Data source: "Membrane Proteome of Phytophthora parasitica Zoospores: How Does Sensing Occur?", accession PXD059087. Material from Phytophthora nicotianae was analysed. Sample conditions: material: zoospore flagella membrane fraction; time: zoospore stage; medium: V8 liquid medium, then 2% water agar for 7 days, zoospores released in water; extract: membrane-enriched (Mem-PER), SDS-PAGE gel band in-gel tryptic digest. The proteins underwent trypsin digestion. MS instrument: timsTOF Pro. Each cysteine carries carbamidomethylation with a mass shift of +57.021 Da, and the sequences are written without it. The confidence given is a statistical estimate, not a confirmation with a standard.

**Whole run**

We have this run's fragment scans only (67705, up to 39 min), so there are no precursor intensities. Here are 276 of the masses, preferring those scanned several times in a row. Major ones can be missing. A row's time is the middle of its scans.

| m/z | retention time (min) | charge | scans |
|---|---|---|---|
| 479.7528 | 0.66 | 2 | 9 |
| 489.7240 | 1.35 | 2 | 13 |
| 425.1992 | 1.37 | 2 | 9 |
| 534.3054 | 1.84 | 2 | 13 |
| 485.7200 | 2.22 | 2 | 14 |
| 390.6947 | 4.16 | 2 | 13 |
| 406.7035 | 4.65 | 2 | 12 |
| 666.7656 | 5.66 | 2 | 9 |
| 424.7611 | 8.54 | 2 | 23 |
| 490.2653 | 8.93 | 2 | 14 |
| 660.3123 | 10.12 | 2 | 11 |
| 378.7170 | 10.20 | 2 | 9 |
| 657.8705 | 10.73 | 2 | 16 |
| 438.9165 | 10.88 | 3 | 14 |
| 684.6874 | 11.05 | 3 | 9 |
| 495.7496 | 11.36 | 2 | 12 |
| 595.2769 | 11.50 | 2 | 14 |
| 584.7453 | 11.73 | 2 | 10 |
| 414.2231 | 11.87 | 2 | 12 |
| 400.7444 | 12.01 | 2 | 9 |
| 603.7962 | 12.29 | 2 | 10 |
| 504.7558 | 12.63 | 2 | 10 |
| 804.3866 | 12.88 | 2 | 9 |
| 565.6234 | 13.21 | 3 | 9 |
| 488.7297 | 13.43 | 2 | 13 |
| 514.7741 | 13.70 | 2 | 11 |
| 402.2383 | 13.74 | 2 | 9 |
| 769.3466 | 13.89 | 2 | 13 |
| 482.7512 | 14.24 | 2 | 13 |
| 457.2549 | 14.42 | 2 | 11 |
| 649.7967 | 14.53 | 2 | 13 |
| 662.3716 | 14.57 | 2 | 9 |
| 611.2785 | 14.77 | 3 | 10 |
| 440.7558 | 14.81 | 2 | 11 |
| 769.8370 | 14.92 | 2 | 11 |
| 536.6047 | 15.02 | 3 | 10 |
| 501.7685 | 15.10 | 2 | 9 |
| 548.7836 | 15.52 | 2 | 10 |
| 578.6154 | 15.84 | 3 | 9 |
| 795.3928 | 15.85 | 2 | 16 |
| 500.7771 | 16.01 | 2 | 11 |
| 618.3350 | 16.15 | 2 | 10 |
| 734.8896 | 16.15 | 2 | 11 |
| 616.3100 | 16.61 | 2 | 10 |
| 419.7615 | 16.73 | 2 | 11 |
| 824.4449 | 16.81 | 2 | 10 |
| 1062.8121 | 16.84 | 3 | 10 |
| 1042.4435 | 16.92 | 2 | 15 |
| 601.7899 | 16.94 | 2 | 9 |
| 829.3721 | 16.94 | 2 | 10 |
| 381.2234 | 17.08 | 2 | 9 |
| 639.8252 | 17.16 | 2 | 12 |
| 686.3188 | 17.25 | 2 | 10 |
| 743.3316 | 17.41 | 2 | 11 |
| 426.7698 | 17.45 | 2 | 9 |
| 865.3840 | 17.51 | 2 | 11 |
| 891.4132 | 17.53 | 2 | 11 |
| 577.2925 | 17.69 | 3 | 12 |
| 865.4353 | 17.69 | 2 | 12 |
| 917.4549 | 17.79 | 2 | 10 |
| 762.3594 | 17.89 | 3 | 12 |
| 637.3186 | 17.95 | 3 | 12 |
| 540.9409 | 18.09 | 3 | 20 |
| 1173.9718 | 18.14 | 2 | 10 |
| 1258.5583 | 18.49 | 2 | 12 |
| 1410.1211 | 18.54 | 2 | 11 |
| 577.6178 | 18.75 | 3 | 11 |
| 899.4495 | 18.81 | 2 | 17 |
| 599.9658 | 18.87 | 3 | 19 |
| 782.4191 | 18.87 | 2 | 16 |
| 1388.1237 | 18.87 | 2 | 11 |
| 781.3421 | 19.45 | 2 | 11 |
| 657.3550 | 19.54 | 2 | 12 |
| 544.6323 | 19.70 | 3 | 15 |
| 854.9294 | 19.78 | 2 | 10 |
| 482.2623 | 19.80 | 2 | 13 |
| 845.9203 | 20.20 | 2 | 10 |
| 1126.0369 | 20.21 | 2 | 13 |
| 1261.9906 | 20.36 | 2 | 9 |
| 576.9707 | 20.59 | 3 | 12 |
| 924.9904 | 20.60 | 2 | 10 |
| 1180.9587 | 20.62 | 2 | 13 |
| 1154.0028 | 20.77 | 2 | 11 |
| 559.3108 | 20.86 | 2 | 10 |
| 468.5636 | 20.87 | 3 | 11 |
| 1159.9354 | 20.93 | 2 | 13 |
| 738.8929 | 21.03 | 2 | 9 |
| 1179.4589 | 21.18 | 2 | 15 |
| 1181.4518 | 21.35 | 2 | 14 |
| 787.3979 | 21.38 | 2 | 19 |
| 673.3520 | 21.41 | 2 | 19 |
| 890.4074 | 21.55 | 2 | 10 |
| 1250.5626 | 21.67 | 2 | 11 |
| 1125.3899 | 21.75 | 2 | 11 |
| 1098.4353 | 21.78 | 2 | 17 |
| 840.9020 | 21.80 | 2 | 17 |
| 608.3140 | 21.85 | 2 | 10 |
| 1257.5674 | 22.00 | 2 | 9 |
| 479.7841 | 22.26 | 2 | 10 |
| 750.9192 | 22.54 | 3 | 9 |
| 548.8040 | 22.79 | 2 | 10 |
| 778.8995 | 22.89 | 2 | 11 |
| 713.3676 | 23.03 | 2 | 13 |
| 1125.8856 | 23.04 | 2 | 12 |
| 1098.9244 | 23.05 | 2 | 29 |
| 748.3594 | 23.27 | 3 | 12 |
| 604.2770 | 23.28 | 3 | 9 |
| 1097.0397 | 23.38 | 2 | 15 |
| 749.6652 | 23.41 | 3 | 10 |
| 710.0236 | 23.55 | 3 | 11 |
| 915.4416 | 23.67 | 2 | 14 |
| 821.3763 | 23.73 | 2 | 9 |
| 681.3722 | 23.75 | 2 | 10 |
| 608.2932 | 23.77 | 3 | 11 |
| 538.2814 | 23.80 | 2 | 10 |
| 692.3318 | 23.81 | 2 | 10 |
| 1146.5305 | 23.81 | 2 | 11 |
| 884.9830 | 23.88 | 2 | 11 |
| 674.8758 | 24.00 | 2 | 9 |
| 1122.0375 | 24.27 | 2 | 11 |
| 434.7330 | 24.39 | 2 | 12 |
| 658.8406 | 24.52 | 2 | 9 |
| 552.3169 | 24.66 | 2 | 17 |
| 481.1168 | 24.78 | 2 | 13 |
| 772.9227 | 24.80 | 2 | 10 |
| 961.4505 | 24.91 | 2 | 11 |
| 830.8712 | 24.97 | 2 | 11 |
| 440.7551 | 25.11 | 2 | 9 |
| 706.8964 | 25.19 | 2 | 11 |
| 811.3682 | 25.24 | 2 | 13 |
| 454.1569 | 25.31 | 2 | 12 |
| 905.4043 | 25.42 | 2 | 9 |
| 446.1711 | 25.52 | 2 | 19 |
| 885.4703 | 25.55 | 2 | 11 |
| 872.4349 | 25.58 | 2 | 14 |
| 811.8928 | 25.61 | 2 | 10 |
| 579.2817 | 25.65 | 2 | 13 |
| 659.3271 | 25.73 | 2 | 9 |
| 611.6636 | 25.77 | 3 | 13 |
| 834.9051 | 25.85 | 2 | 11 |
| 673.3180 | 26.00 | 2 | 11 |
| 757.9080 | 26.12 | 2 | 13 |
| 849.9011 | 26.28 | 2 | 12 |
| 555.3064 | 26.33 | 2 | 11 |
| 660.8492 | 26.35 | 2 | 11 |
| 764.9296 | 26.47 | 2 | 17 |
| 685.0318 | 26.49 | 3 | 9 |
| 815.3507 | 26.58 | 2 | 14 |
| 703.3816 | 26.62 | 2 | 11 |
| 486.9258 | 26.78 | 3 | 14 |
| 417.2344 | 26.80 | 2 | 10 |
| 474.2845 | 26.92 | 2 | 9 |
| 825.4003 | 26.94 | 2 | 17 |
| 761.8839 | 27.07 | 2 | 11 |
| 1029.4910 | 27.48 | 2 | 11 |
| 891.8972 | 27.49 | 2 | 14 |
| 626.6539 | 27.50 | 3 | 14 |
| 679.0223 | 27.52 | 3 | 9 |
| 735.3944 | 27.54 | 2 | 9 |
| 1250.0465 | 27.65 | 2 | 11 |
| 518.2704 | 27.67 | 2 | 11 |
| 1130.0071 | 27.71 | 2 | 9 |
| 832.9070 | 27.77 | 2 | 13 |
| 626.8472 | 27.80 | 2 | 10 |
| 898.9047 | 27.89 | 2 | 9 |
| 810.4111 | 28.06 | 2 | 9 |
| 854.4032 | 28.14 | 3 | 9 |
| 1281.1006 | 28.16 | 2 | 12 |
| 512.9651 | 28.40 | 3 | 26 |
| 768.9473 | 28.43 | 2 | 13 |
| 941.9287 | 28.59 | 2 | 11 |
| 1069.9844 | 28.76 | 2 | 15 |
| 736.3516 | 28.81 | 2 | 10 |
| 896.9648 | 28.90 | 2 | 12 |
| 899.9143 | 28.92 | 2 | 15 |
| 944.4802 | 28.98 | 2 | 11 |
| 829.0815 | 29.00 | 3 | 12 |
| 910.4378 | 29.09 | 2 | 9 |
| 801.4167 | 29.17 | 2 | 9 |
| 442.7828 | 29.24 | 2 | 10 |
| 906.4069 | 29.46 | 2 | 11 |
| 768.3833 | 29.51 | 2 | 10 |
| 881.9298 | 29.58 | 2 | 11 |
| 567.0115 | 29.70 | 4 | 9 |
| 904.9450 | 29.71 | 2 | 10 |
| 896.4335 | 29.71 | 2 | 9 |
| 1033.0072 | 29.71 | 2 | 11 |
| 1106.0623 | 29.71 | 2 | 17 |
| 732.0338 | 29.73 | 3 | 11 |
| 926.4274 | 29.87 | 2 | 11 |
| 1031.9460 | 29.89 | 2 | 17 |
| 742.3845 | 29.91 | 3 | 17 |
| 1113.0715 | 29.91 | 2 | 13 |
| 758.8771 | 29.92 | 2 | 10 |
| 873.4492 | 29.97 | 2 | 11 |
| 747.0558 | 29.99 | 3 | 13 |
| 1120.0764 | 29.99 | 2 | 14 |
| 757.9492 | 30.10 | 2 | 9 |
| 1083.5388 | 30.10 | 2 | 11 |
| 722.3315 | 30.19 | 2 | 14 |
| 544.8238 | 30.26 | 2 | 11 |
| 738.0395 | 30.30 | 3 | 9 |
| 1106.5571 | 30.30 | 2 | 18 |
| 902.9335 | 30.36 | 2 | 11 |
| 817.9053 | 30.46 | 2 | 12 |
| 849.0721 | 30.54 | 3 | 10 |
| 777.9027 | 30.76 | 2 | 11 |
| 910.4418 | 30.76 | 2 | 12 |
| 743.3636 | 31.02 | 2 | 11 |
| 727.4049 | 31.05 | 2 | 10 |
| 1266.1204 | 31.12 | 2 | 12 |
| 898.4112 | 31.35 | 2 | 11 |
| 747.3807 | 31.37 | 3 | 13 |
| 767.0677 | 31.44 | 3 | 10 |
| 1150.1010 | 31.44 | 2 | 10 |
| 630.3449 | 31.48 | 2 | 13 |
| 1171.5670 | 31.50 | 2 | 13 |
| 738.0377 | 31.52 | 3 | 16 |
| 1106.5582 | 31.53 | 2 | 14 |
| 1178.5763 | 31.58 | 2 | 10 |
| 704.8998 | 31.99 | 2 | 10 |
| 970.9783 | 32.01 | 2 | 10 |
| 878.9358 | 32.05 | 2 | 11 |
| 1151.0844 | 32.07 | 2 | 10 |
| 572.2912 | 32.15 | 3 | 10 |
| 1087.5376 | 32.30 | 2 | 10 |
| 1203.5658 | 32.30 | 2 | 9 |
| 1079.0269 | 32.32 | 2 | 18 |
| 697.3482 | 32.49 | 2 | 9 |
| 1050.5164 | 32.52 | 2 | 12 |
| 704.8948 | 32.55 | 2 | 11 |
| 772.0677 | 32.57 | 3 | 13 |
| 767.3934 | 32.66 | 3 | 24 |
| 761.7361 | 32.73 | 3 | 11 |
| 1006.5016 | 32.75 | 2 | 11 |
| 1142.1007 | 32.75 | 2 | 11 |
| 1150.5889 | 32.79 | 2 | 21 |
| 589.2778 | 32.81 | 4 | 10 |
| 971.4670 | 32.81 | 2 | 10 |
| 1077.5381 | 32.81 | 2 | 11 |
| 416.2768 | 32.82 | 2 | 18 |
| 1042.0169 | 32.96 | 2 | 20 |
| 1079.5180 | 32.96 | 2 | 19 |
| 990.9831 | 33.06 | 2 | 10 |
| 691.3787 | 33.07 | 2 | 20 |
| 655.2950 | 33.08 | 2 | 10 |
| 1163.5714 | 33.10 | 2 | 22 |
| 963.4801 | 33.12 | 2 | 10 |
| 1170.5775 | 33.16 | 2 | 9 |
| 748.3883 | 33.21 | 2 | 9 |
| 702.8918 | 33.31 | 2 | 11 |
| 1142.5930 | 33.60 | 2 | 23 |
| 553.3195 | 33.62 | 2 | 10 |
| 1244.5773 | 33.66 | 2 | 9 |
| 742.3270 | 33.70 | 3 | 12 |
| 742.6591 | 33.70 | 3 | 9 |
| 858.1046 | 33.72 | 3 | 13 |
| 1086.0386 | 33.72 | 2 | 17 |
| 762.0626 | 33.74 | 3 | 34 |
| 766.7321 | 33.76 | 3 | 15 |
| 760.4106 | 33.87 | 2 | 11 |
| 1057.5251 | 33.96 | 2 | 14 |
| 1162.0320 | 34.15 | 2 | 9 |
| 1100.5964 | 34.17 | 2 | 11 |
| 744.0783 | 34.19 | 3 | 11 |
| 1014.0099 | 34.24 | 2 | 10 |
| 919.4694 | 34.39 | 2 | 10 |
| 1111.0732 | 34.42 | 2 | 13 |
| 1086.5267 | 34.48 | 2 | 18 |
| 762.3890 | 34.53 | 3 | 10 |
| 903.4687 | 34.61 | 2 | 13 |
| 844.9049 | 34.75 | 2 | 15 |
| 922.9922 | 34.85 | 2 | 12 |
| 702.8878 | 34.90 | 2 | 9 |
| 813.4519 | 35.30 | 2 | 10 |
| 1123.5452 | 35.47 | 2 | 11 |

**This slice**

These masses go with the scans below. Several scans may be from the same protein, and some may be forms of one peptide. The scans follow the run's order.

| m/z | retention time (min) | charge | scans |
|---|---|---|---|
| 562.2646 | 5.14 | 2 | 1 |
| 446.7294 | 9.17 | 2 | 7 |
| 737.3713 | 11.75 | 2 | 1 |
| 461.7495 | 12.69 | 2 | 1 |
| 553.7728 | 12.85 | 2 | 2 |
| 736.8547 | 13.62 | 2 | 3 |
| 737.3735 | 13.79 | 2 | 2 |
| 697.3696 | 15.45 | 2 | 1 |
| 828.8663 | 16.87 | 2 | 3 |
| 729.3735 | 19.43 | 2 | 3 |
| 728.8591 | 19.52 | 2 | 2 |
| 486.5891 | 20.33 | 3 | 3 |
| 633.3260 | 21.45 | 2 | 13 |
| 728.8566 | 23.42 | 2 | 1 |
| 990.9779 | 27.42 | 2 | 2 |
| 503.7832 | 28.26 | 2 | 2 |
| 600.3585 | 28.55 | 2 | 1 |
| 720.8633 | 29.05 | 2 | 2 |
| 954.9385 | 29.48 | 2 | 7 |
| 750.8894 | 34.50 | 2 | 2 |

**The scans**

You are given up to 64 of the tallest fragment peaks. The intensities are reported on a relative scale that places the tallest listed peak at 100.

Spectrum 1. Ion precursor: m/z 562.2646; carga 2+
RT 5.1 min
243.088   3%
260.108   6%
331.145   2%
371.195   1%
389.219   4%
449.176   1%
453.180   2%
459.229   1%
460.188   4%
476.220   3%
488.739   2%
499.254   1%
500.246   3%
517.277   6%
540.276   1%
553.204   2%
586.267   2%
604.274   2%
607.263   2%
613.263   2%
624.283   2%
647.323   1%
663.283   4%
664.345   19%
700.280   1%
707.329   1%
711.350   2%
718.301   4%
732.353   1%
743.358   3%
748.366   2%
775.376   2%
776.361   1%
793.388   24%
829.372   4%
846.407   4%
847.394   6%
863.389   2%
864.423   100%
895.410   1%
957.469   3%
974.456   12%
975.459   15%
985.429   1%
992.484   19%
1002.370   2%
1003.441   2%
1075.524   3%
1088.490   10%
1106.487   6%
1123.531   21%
Matched peaks: 864.423 y_7 | 793.388 y_6 | 1123.531 p | 992.484 y_8 | 664.345 y_5 | 975.459 y_8-NH3 | 847.394 y_7-NH3 | 260.108 b_2 | 517.277 y_4 | 460.188 b_4 | 389.219 y_3 | 846.407 y_7-H2O | 500.246 y_4-NH3 | 476.220 internal QAEF | 607.263 b_5 | 775.376 y_6-H2O | 331.145 b_3 | 647.323 y_5-NH3 | 776.361 y_6-NH3
Proposed peptides:
* MQAEFQQNK 99%
Protein: V-type proton ATPase subunit G (AM587_10006518, W2G8G5)

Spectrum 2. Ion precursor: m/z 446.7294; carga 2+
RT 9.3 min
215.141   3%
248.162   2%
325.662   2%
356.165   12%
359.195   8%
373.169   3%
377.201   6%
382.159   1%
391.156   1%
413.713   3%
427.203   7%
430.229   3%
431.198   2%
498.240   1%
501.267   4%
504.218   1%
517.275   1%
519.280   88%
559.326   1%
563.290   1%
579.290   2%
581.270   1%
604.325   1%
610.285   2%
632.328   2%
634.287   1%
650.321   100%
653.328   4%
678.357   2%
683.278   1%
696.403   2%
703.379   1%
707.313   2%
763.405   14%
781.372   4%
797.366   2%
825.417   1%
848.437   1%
Matched peaks: 650.321 y_6 | 519.280 y_5 | 763.405 y_7 | 356.165 b_3-H2O | 359.195 y_3-H2O | 427.203 b_4-H2O | 377.201 y_3 | 501.267 y_5-H2O | 430.229 y_4-H2O | 215.141 a_2 | 248.162 y_2 | 325.662 y_6²⁺ | 498.240 b_5-H2O
Proposed peptides:
* ELMAAETK 99%
Protein: V-type proton ATPase subunit G (AM587_10006518, W2G8G5)

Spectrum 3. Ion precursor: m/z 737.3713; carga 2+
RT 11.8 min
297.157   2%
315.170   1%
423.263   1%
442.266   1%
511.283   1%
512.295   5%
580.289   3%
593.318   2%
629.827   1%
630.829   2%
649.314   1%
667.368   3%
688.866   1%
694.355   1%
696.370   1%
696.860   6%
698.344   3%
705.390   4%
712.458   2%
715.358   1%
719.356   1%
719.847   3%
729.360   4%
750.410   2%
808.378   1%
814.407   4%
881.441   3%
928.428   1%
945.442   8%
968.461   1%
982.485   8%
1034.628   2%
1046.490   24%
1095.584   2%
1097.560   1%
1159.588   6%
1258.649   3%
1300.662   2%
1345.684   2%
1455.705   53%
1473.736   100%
Matched peaks: 1473.736 p | 1046.490 y_9 | 945.442 y_8 | 1159.588 y_10 | 814.407 y_7 | 1258.649 y_11 | 667.368 y_6 | 580.289 y_10²⁺ | 1095.584 y_10-CH4SO | 297.157 b_3-H2O | 1345.684 y_12 | 593.318 y_5-NH3 | 750.410 y_7-CH4SO | 629.827 y_11²⁺ | 315.170 b_3 | 928.428 y_8-NH3 | 511.283 b_5-H2O
Proposed peptides:
* QSVITMM[Oxidation]GQHAVR 95%
Protein: V-type proton ATPase subunit G (AM587_10006518, W2G8G5)

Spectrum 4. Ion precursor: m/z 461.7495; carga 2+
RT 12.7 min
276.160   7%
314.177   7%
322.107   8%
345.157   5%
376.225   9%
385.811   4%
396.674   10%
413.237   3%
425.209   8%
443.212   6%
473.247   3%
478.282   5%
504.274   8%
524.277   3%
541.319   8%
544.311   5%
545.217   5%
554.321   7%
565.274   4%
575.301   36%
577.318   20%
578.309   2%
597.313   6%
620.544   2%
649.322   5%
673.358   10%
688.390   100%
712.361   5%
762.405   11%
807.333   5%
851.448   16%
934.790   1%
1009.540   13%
Matched peaks: 688.390 y_6 | 575.301 y_5 | 851.448 y_7 | 504.274 y_4 | 276.160 y_2
Proposed peptides:
* AYIAEVEK 99%
Protein: 2-isopropylmalate synthase (AM587_10017493, W2NVY1)

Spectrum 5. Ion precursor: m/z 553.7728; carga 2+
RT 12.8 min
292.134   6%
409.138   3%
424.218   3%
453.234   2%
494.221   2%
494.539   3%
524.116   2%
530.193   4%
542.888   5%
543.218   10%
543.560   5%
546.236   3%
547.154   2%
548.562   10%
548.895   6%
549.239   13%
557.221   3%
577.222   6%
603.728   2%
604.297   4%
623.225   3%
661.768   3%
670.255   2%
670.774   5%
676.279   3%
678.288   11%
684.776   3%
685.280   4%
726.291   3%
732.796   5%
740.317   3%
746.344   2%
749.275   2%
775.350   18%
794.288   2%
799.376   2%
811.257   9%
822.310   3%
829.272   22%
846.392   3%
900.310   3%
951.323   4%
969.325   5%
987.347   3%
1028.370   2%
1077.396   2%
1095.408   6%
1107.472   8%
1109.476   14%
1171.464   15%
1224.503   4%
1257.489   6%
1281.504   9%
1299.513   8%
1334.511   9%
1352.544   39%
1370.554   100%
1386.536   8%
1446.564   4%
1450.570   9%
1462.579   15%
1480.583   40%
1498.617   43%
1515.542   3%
Matched peaks: -
Proposed peptides: unassigned

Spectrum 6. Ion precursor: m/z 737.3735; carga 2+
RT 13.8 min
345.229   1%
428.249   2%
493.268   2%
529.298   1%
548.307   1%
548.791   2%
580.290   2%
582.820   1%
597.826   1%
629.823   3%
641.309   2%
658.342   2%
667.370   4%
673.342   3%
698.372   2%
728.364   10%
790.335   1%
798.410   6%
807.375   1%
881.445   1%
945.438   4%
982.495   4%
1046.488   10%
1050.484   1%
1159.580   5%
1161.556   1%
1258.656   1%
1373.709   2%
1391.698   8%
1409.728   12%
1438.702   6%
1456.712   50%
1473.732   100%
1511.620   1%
Same precursor as scan 3, but 2 min later. A modification may sit on another residue here, which would move the fragments between the two sites. Shared peaks include that scan's y_6, y_8, y_9, y_10, y_10²⁺, y_11 and y_11²⁺.
Matched peaks: 1473.732 p | 728.364 p-H2O²⁺ | 1046.488 y_9 | 798.410 y_7 | 1159.580 y_10 | 945.438 y_8 | 982.495 y_9-CH4SO | 667.370 y_6 | 629.823 y_11²⁺ | 673.342 y_12²⁺ | 428.249 b_4 | 580.290 y_10²⁺ | 641.309 b_12-H2O²⁺ | 529.298 b_5 | 1258.656 y_11 | 345.229 y_3 | 597.826 y_11-CH4SO²⁺ | 881.445 y_8-CH4SO | 807.375 b_7 | 790.335 b_7-NH3
Proposed peptides:
* QSVITM[Oxidation]MGQHAVR 98%
Protein: V-type proton ATPase subunit G (AM587_10006518, W2G8G5)

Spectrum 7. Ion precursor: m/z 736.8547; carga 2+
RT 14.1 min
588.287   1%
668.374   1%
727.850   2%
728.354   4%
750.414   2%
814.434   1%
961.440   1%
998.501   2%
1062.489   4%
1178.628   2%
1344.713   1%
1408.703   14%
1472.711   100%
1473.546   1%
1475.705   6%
Matched peaks: 728.354 p-NH3²⁺ | 1062.489 y_9 | 727.850 p-H2O²⁺ | 588.287 y_10²⁺ | 961.440 y_8
Proposed peptides:
* [Gln->pyro-Glu]-QSVITM[Oxidation]M[Oxidation]GQHAVR 90%
Protein: V-type proton ATPase subunit G (AM587_10006518, W2G8G5)

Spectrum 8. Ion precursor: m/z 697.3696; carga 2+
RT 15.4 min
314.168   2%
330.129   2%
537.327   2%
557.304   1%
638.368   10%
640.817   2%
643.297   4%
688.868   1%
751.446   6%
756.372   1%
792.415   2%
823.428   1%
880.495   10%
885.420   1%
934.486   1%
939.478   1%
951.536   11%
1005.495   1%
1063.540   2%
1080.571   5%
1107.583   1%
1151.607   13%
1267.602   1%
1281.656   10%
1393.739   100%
Matched peaks: 1393.739 p | 1151.607 y_10 | 951.536 y_8 | 638.368 y_5 | 880.495 y_7 | 751.446 y_6 | 1080.571 y_9 | 643.297 b_6 | 314.168 b_3 | 330.129 internal EAE | 1063.540 y_9-NH3 | 640.817 y_11²⁺ | 688.868 p-NH3²⁺ | 756.372 b_7 | 934.486 y_8-NH3
Proposed peptides:
* LEAEAEITAYRK 99%
Protein: V-type proton ATPase subunit G (AM587_10006518, W2G8G5)

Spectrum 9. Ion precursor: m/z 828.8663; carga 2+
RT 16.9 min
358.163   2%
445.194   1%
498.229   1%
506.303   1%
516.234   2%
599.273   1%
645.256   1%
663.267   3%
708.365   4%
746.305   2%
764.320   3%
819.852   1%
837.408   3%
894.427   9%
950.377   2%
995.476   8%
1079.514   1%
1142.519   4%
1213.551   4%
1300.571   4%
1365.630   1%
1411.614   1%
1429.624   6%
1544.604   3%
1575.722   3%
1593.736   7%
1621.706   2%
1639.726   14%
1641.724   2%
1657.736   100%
Matched peaks: -
Proposed peptides: not identified
Some peaks fit a peptide that may have been co-isolated: LDESAM[Oxidation]TGESDLM[Oxidation]VK (2+, m/z 829.37): 358.163 b_3 | 445.194 b_4 | 506.303 y_4 | 516.234 b_5 | 663.267 b_6 | 837.408 y_7 | 894.427 y_8 | 950.377 b_9 | 995.476 y_9 | 1213.551 y_11 | 1300.571 y_12 | 1429.624 y_13

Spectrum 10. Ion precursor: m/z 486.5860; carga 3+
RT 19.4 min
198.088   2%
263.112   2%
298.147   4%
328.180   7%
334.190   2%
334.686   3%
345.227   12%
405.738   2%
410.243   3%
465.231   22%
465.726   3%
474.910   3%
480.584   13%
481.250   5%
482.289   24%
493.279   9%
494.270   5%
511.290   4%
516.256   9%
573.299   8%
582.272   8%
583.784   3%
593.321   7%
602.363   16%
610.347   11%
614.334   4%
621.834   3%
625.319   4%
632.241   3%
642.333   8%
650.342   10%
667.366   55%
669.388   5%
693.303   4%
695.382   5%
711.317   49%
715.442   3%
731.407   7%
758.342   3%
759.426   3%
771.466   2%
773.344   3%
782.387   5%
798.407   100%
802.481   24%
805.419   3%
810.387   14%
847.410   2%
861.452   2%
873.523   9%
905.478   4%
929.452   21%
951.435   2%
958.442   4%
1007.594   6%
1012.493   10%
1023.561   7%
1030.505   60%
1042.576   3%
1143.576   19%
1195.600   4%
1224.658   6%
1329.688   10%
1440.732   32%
Relative to scan 3, this peptide measures about 15.99 Da lighter. Recurring here: scan 3's y_6. Moved by the same mass, divided by the ion's charge: scan 3's y_7 to 798.407, y_8 to 929.452, y_9 to 1030.505, y_10 to 1143.576, y_11²⁺ to 621.834.
Matched peaks: 798.407 y_7 | 1030.505 y_9 | 667.366 y_6 | 482.289 y_4 | 465.231 y_8²⁺ | 929.452 y_8 | 1143.576 y_10 | 480.584 p-H2O³⁺ | 345.227 y_3 | 610.347 y_5 | 650.342 y_6-NH3 | 1329.688 y_12 | 1012.493 y_9-H2O | 642.333 b_6-H2O | 593.321 y_5-NH3 | 1224.658 y_11-H2O | 298.147 b_3-NH3 | 511.290 b_5-H2O | 958.442 b_9-H2O | 410.243 b_4-H2O | 583.784 b_11-H2O²⁺ | 621.834 y_11²⁺ | 334.190 y_6²⁺ | 198.088 b_2-H2O
Proposed peptides:
* QSVITMMGQHAVR 99%
Protein: V-type proton ATPase subunit G (AM587_10006518, W2G8G5)

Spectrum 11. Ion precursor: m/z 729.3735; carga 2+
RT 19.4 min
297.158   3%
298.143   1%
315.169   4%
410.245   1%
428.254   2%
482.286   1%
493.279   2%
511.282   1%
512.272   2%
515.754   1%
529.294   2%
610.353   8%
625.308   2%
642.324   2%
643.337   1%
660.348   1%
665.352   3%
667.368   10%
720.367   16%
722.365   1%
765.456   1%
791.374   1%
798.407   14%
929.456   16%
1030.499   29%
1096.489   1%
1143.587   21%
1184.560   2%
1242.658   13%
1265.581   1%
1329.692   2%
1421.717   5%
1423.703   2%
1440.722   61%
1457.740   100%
Same neutral mass as scan 10, in a different charge state and at about the same time. The peaks in common include scan 10's y_4, y_5, y_6, y_7, y_8, y_9, y_10 and y_12.
Matched peaks: 1457.740 p | 1030.499 y_9 | 1143.587 y_10 | 720.367 p-H2O²⁺ | 929.456 y_8 | 798.407 y_7 | 1242.658 y_11 | 667.368 y_6 | 610.353 y_5 | 315.169 b_3 | 665.352 y_12²⁺ | 297.158 b_3-H2O | 642.324 b_12²⁺ | 512.272 b_5-NH3 | 1184.560 b_11 | 1329.692 y_12 | 428.254 b_4 | 529.294 b_5 | 791.374 b_7 | 410.245 b_4-H2O | 1096.489 b_10-NH3 | 511.282 b_5-H2O | 660.348 b_6 | 298.143 b_3-NH3 | 482.286 y_4 | 515.754 y_9²⁺
Proposed peptides:
* QSVITMMGQHAVR 99%
Protein: V-type proton ATPase subunit G (AM587_10006518, W2G8G5)

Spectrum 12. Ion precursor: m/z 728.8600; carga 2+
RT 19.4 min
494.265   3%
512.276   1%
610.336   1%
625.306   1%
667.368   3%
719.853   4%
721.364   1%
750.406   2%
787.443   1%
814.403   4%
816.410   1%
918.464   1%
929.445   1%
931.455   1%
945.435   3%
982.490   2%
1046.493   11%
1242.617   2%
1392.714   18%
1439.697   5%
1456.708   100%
Against scan 3, this peptide measures about 17.02 Da lighter. Recurring here: scan 3's y_6, y_7, y_8 and y_9.
Matched peaks: 1456.708 p | 1046.493 y_9 | 814.403 y_7 | 719.853 p-H2O²⁺ | 945.435 y_8 | 667.368 y_6 | 494.265 b_5-H2O | 750.406 y_7-CH4SO | 982.490 y_9-CH4SO | 610.336 y_5 | 625.306 b_6-H2O | 512.276 b_5
Proposed peptides:
* [Gln->pyro-Glu]-QSVITMM[Oxidation]GQHAVR 90%
Protein: V-type proton ATPase subunit G (AM587_10006518, W2G8G5)

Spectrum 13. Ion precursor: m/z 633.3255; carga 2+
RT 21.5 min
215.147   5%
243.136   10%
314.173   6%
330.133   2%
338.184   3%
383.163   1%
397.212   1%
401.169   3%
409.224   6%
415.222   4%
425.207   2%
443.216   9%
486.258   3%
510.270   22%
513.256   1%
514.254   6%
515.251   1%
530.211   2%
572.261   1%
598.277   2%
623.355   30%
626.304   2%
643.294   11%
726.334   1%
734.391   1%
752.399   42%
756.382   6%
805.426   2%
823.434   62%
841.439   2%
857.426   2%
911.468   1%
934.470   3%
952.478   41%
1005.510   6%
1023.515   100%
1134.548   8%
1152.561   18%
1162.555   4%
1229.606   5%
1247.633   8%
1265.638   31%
Compared with scan 8, the neutral mass is about 128.09 Da lighter. Shared peaks include that scan's b_3, b_6 and b_7. Moved by the same mass: that scan's y_5 to 510.270 (y_4 here), y_6 to 623.355 (y_5 here), y_7 to 752.399 (y_6 here), y_8 to 823.434 (y_7 here), y_9 to 952.478 (y_8 here).
Matched peaks: 1023.515 y_9 | 823.434 y_7 | 752.399 y_6 | 952.478 y_8 | 1265.638 p | 623.355 y_5 | 510.270 y_4 | 1152.561 y_10 | 643.294 b_6 | 243.136 b_2 | 443.216 b_4 | 1134.548 y_10-H2O | 409.224 y_3 | 314.173 b_3 | 1005.510 y_9-H2O | 756.382 b_7 | 514.254 b_5 | 415.222 a_4 | 338.184 y_2 | 486.258 a_5 | 401.169 internal EAEA | 934.470 y_8-H2O | 805.426 y_7-H2O | 425.207 b_4-H2O | 857.426 b_8 | 330.133 internal EAE | 734.391 y_6-H2O
Proposed peptides:
* LEAEAEITAYR 99%
Protein: V-type proton ATPase subunit G (AM587_10006518, W2G8G5)

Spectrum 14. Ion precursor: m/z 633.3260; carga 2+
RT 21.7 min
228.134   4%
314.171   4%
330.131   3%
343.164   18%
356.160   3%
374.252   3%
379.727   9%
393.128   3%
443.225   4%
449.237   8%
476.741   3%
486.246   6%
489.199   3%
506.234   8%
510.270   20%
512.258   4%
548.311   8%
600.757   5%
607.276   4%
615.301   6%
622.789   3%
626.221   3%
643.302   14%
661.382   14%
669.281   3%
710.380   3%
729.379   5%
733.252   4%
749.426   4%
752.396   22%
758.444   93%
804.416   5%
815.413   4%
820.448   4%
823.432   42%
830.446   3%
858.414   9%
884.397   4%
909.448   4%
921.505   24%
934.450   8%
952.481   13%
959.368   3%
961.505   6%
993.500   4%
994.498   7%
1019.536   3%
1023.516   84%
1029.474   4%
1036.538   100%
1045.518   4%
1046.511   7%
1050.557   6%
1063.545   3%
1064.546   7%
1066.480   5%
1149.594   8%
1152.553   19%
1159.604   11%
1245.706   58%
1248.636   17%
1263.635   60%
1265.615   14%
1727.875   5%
Same precursor as scan 13 and at about the same time. The peaks in common include scan 13's b_3, b_6, y_4, y_6, y_7, y_8, y_9 and y_10.
Matched peaks: 1023.516 y_9 | 823.432 y_7 | 752.396 y_6 | 510.270 y_4 | 1152.553 y_10 | 643.302 b_6 | 952.481 y_8 | 934.450 y_8-H2O | 615.301 a_6 | 314.171 b_3 | 512.258 y_9²⁺ | 476.741 y_8²⁺ | 330.131 internal EAE
Proposed peptides:
* LEAEAEITAYR 99%
Protein: V-type proton ATPase subunit G (AM587_10006518, W2G8G5)
Looks chimeric with: NIDYPIVTNSK (2+, m/z 632.33): 228.134 b_2 | 343.164 b_3 | 449.237 y_4 | 758.444 y_7 | 921.505 y_8 | 1036.538 y_9

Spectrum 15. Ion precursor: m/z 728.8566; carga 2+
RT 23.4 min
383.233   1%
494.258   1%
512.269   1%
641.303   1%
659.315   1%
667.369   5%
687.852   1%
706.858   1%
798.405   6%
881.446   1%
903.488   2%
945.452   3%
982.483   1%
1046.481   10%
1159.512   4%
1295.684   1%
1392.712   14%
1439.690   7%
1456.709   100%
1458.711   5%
The same precursor as scan 12, but 4 min later. A modification may sit on another residue here, which would move the fragments between the two sites. Recurring here: that scan's b_5, y_6, y_8 and y_9.
Matched peaks: 1456.709 p | 1046.481 y_9 | 798.405 y_7 | 667.369 y_6 | 945.452 y_8 | 659.315 b_6 | 641.303 b_6-H2O | 512.269 b_5 | 494.258 b_5-H2O | 881.446 y_8-CH4SO
Proposed peptides:
* [Gln->pyro-Glu]-QSVITM[Oxidation]MGQHAVR 90%
Protein: V-type proton ATPase subunit G (AM587_10006518, W2G8G5)

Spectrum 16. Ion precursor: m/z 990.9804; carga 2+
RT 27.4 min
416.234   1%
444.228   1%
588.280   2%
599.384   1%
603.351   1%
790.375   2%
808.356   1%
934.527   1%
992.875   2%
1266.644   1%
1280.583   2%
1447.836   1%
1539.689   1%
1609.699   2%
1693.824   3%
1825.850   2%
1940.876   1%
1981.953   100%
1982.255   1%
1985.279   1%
Matched peaks: 1693.824 y_16 | 1280.583 y_11 | 790.375 y_7 | 588.280 b_7 | 416.234 a_5 | 444.228 b_5
Proposed peptides:
* VGMGVGSICTTQEVCAVGR 90%
Protein: Inosine-5'-monophosphate dehydrogenase (L915_16537, W2G4P5)

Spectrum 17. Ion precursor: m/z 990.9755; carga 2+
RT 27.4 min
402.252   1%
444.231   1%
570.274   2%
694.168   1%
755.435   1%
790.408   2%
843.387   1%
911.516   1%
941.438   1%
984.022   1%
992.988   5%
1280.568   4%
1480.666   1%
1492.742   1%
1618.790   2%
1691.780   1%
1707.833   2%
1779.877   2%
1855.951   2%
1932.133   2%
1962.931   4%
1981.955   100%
Matched peaks: 1280.568 y_11 | 1618.790 y_15-H2O | 570.274 b_7-H2O | 444.231 b_5 | 941.438 y_18²⁺ | 843.387 b_9-H2O | 402.252 y_4 | 1480.666 y_13
Proposed peptides:
* VGMGVGSICTTQEVCAVGR 90%
Protein: Inosine-5'-monophosphate dehydrogenase (L915_16537, W2G4P5)

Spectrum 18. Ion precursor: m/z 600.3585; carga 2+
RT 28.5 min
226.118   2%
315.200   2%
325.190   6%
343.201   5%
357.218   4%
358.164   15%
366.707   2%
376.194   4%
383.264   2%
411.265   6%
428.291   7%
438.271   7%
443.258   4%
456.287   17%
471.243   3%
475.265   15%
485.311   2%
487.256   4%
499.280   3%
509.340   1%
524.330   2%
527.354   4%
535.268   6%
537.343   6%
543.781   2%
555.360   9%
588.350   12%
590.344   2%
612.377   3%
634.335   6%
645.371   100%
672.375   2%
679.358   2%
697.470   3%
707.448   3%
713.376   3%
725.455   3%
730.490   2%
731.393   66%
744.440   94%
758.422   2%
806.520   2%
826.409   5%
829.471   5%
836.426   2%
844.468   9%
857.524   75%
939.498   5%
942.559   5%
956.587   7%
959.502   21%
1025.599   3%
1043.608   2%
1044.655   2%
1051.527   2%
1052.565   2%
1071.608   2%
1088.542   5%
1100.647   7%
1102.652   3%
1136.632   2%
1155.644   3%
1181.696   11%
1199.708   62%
Matched peaks: 645.371 y_6 | 744.440 y_7 | 857.524 y_8 | 456.287 b_5 | 475.265 y_4 | 588.350 y_5 | 555.360 b_6 | 438.271 b_5-H2O | 428.291 a_5 | 1100.647 y_11 | 956.587 y_9 | 537.343 b_6-H2O | 325.190 b_4-H2O | 343.201 b_4 | 527.354 a_6 | 376.194 y_3 | 357.218 internal GSVL | 612.377 b_7 | 725.455 b_8 | 707.448 b_8-H2O | 1025.599 b_11 | 226.118 b_3-H2O | 383.264 internal LVGI | 806.520 b_9-H2O | 1043.608 y_10
Proposed peptides:
* VGSVLVGIVSNR 99%
Protein: Inosine-5'-monophosphate dehydrogenase (L915_16537, W2G4P5)

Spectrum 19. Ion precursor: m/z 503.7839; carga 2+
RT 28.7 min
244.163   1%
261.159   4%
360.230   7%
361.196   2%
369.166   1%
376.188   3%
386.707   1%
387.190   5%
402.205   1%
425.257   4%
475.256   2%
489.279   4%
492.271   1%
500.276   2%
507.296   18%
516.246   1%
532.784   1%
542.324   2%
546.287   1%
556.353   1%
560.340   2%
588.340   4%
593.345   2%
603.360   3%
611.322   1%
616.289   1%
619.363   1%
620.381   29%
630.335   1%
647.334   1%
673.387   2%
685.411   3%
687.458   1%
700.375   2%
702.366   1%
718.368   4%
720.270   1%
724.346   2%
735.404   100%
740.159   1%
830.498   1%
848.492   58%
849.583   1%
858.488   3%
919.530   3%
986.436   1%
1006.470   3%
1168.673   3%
Matched peaks: 735.404 y_6 | 848.492 y_7 | 620.381 y_5 | 507.296 y_4 | 360.230 y_3 | 387.190 b_4 | 261.159 y_2 | 376.188 internal DIF | 919.530 y_8 | 603.360 y_5-NH3 | 475.256 internal DIFV | 500.276 b_5 | 244.163 a_3
Proposed peptides:
* SAIDIFVNK 99%
Protein: Inosine-5'-monophosphate dehydrogenase (L915_16537, W2G4P5)

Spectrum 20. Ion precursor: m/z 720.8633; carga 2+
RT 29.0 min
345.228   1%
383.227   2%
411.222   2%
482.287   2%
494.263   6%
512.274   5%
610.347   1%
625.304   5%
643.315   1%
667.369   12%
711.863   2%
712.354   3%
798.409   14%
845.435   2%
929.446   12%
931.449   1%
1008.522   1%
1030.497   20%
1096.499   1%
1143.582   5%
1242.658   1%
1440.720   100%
Relative to scan 15, the neutral mass is about 15.99 Da lighter. Shared peaks include that scan's b_5, y_6 and y_7. Moved by the same mass: that scan's b_6 to 643.315, y_8 to 929.446, y_9 to 1030.497.
Matched peaks: 1440.720 p | 1030.497 y_9 | 798.409 y_7 | 929.446 y_8 | 667.369 y_6 | 494.263 b_5-H2O | 625.304 b_6-H2O | 512.274 b_5 | 1143.582 y_10 | 712.354 p-NH3²⁺ | 482.287 y_4 | 411.222 b_4 | 711.863 p-H2O²⁺ | 643.315 b_6 | 610.347 y_5 | 1242.658 y_11 | 345.228 y_3 | 1096.499 b_10
Proposed peptides:
* [Gln->pyro-Glu]-QSVITMMGQHAVR 99%
Protein: V-type proton ATPase subunit G (AM587_10006518, W2G8G5)

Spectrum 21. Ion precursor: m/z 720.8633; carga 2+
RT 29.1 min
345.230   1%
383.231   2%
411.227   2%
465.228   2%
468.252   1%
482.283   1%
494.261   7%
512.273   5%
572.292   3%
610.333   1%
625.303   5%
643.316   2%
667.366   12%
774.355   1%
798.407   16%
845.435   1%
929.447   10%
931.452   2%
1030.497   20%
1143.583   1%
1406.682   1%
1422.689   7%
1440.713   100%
The same precursor as scan 20 and at about the same time. The peaks in common include that scan's b_6, y_3, y_4, y_6, y_7, y_8, y_9 and y_10.
Matched peaks: 1440.713 p | 1030.497 y_9 | 798.407 y_7 | 667.366 y_6 | 929.447 y_8 | 494.261 b_5-H2O | 512.273 b_5 | 625.303 b_6-H2O | 572.292 y_10²⁺ | 465.228 y_8²⁺ | 411.227 b_4 | 383.231 a_4 | 643.316 b_6 | 774.355 b_7 | 482.283 y_4 | 1143.583 y_10 | 345.230 y_3
Proposed peptides:
* [Gln->pyro-Glu]-QSVITMMGQHAVR 99%
Protein: V-type proton ATPase subunit G (AM587_10006518, W2G8G5)

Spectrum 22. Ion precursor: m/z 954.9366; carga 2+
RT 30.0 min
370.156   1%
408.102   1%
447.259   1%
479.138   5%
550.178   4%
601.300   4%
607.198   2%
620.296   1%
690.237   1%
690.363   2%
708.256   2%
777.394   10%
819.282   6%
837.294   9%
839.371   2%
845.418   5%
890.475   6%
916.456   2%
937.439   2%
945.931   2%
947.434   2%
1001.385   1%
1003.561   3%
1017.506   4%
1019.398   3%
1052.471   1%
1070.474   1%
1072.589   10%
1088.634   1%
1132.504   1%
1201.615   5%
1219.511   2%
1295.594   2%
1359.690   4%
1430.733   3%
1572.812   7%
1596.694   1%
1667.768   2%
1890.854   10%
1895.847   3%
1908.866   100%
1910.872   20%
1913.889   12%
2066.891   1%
Matched peaks: -
Proposed peptides: no reliable match

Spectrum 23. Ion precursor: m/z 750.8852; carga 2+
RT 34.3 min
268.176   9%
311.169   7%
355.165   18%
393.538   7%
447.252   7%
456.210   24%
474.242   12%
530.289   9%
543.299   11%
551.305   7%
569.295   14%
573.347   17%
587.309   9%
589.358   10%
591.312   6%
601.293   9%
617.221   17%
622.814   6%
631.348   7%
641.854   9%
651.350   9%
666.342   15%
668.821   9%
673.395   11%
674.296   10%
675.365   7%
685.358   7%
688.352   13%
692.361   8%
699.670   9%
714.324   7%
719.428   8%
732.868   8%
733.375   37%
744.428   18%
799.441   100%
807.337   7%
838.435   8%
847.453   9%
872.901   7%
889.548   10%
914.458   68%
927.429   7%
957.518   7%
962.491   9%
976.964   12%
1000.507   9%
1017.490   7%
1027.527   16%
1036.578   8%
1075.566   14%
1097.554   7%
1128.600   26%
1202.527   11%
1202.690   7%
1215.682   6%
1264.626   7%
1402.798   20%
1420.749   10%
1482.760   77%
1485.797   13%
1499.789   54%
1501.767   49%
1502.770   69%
Matched peaks: 799.441 y_7 | 914.458 y_8 | 1128.600 y_10 | 456.210 b_5-H2O | 355.165 b_4-H2O | 573.347 y_5 | 569.295 b_6-H2O | 587.309 b_6 | 641.854 y_12-H2O²⁺ | 685.358 y_6-NH3 | 591.312 y_11-H2O²⁺
Proposed peptides:
* [Acetyl]-ASTATIDPELLDGR 85%
Protein: Inosine-5'-monophosphate dehydrogenase (L915_16537, W2G4P5)

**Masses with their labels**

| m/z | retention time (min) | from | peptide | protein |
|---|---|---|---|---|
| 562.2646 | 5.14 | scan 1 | MQAEFQQNK | V-type proton ATPase subunit G (W2G8G5) |
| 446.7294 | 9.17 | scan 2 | ELMAAETK | V-type proton ATPase subunit G (W2G8G5) |
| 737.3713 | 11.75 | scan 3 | QSVITMM[Oxidation]GQHAVR | V-type proton ATPase subunit G (W2G8G5) |
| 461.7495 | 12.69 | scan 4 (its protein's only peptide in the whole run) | AYIAEVEK | 2-isopropylmalate synthase (W2NVY1) (rests on one peptide) |
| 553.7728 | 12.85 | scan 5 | unknown | - |
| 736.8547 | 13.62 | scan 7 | [Gln->pyro-Glu]-QSVITM[Oxidation]M[Oxidation]GQHAVR | V-type proton ATPase subunit G (W2G8G5) |
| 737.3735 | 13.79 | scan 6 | QSVITM[Oxidation]MGQHAVR | V-type proton ATPase subunit G (W2G8G5) |
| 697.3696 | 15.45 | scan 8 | LEAEAEITAYRK | V-type proton ATPase subunit G (W2G8G5) |
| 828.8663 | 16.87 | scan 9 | unknown | - |
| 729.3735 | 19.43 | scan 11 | QSVITMMGQHAVR | V-type proton ATPase subunit G (W2G8G5) |
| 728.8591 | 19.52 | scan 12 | [Gln->pyro-Glu]-QSVITMM[Oxidation]GQHAVR | V-type proton ATPase subunit G (W2G8G5) |
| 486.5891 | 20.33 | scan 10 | QSVITMMGQHAVR | V-type proton ATPase subunit G (W2G8G5) |
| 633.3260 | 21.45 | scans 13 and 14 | LEAEAEITAYR | V-type proton ATPase subunit G (W2G8G5) |
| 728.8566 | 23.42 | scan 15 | [Gln->pyro-Glu]-QSVITM[Oxidation]MGQHAVR | V-type proton ATPase subunit G (W2G8G5) |
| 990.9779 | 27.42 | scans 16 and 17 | VGMGVGSICTTQEVCAVGR | Inosine-5'-monophosphate dehydrogenase (W2G4P5) |
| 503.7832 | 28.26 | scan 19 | SAIDIFVNK | Inosine-5'-monophosphate dehydrogenase (W2G4P5) |
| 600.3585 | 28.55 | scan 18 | VGSVLVGIVSNR | Inosine-5'-monophosphate dehydrogenase (W2G4P5) |
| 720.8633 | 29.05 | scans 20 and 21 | [Gln->pyro-Glu]-QSVITMMGQHAVR | V-type proton ATPase subunit G (W2G8G5) |
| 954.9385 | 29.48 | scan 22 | unknown | - |
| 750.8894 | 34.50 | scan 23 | [Acetyl]-ASTATIDPELLDGR | Inosine-5'-monophosphate dehydrogenase (W2G4P5) |

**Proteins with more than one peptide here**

- Scans 1, 2, 3, 6, 7, 8, 10, 11, 12, 13, 14, 15, 20 and 21: 5 peptides of V-type proton ATPase subunit G (AM587_10006518, W2G8G5). These scans cover residues 9-16, 37-48 and 81-102 of its 113 residues.
- Scans 16, 17, 18, 19 and 23: 4 peptides of Inosine-5'-monophosphate dehydrogenase (L915_16537, W2G4P5). These scans cover residues 2-24, 150-161 and 319-337 of its 508 residues.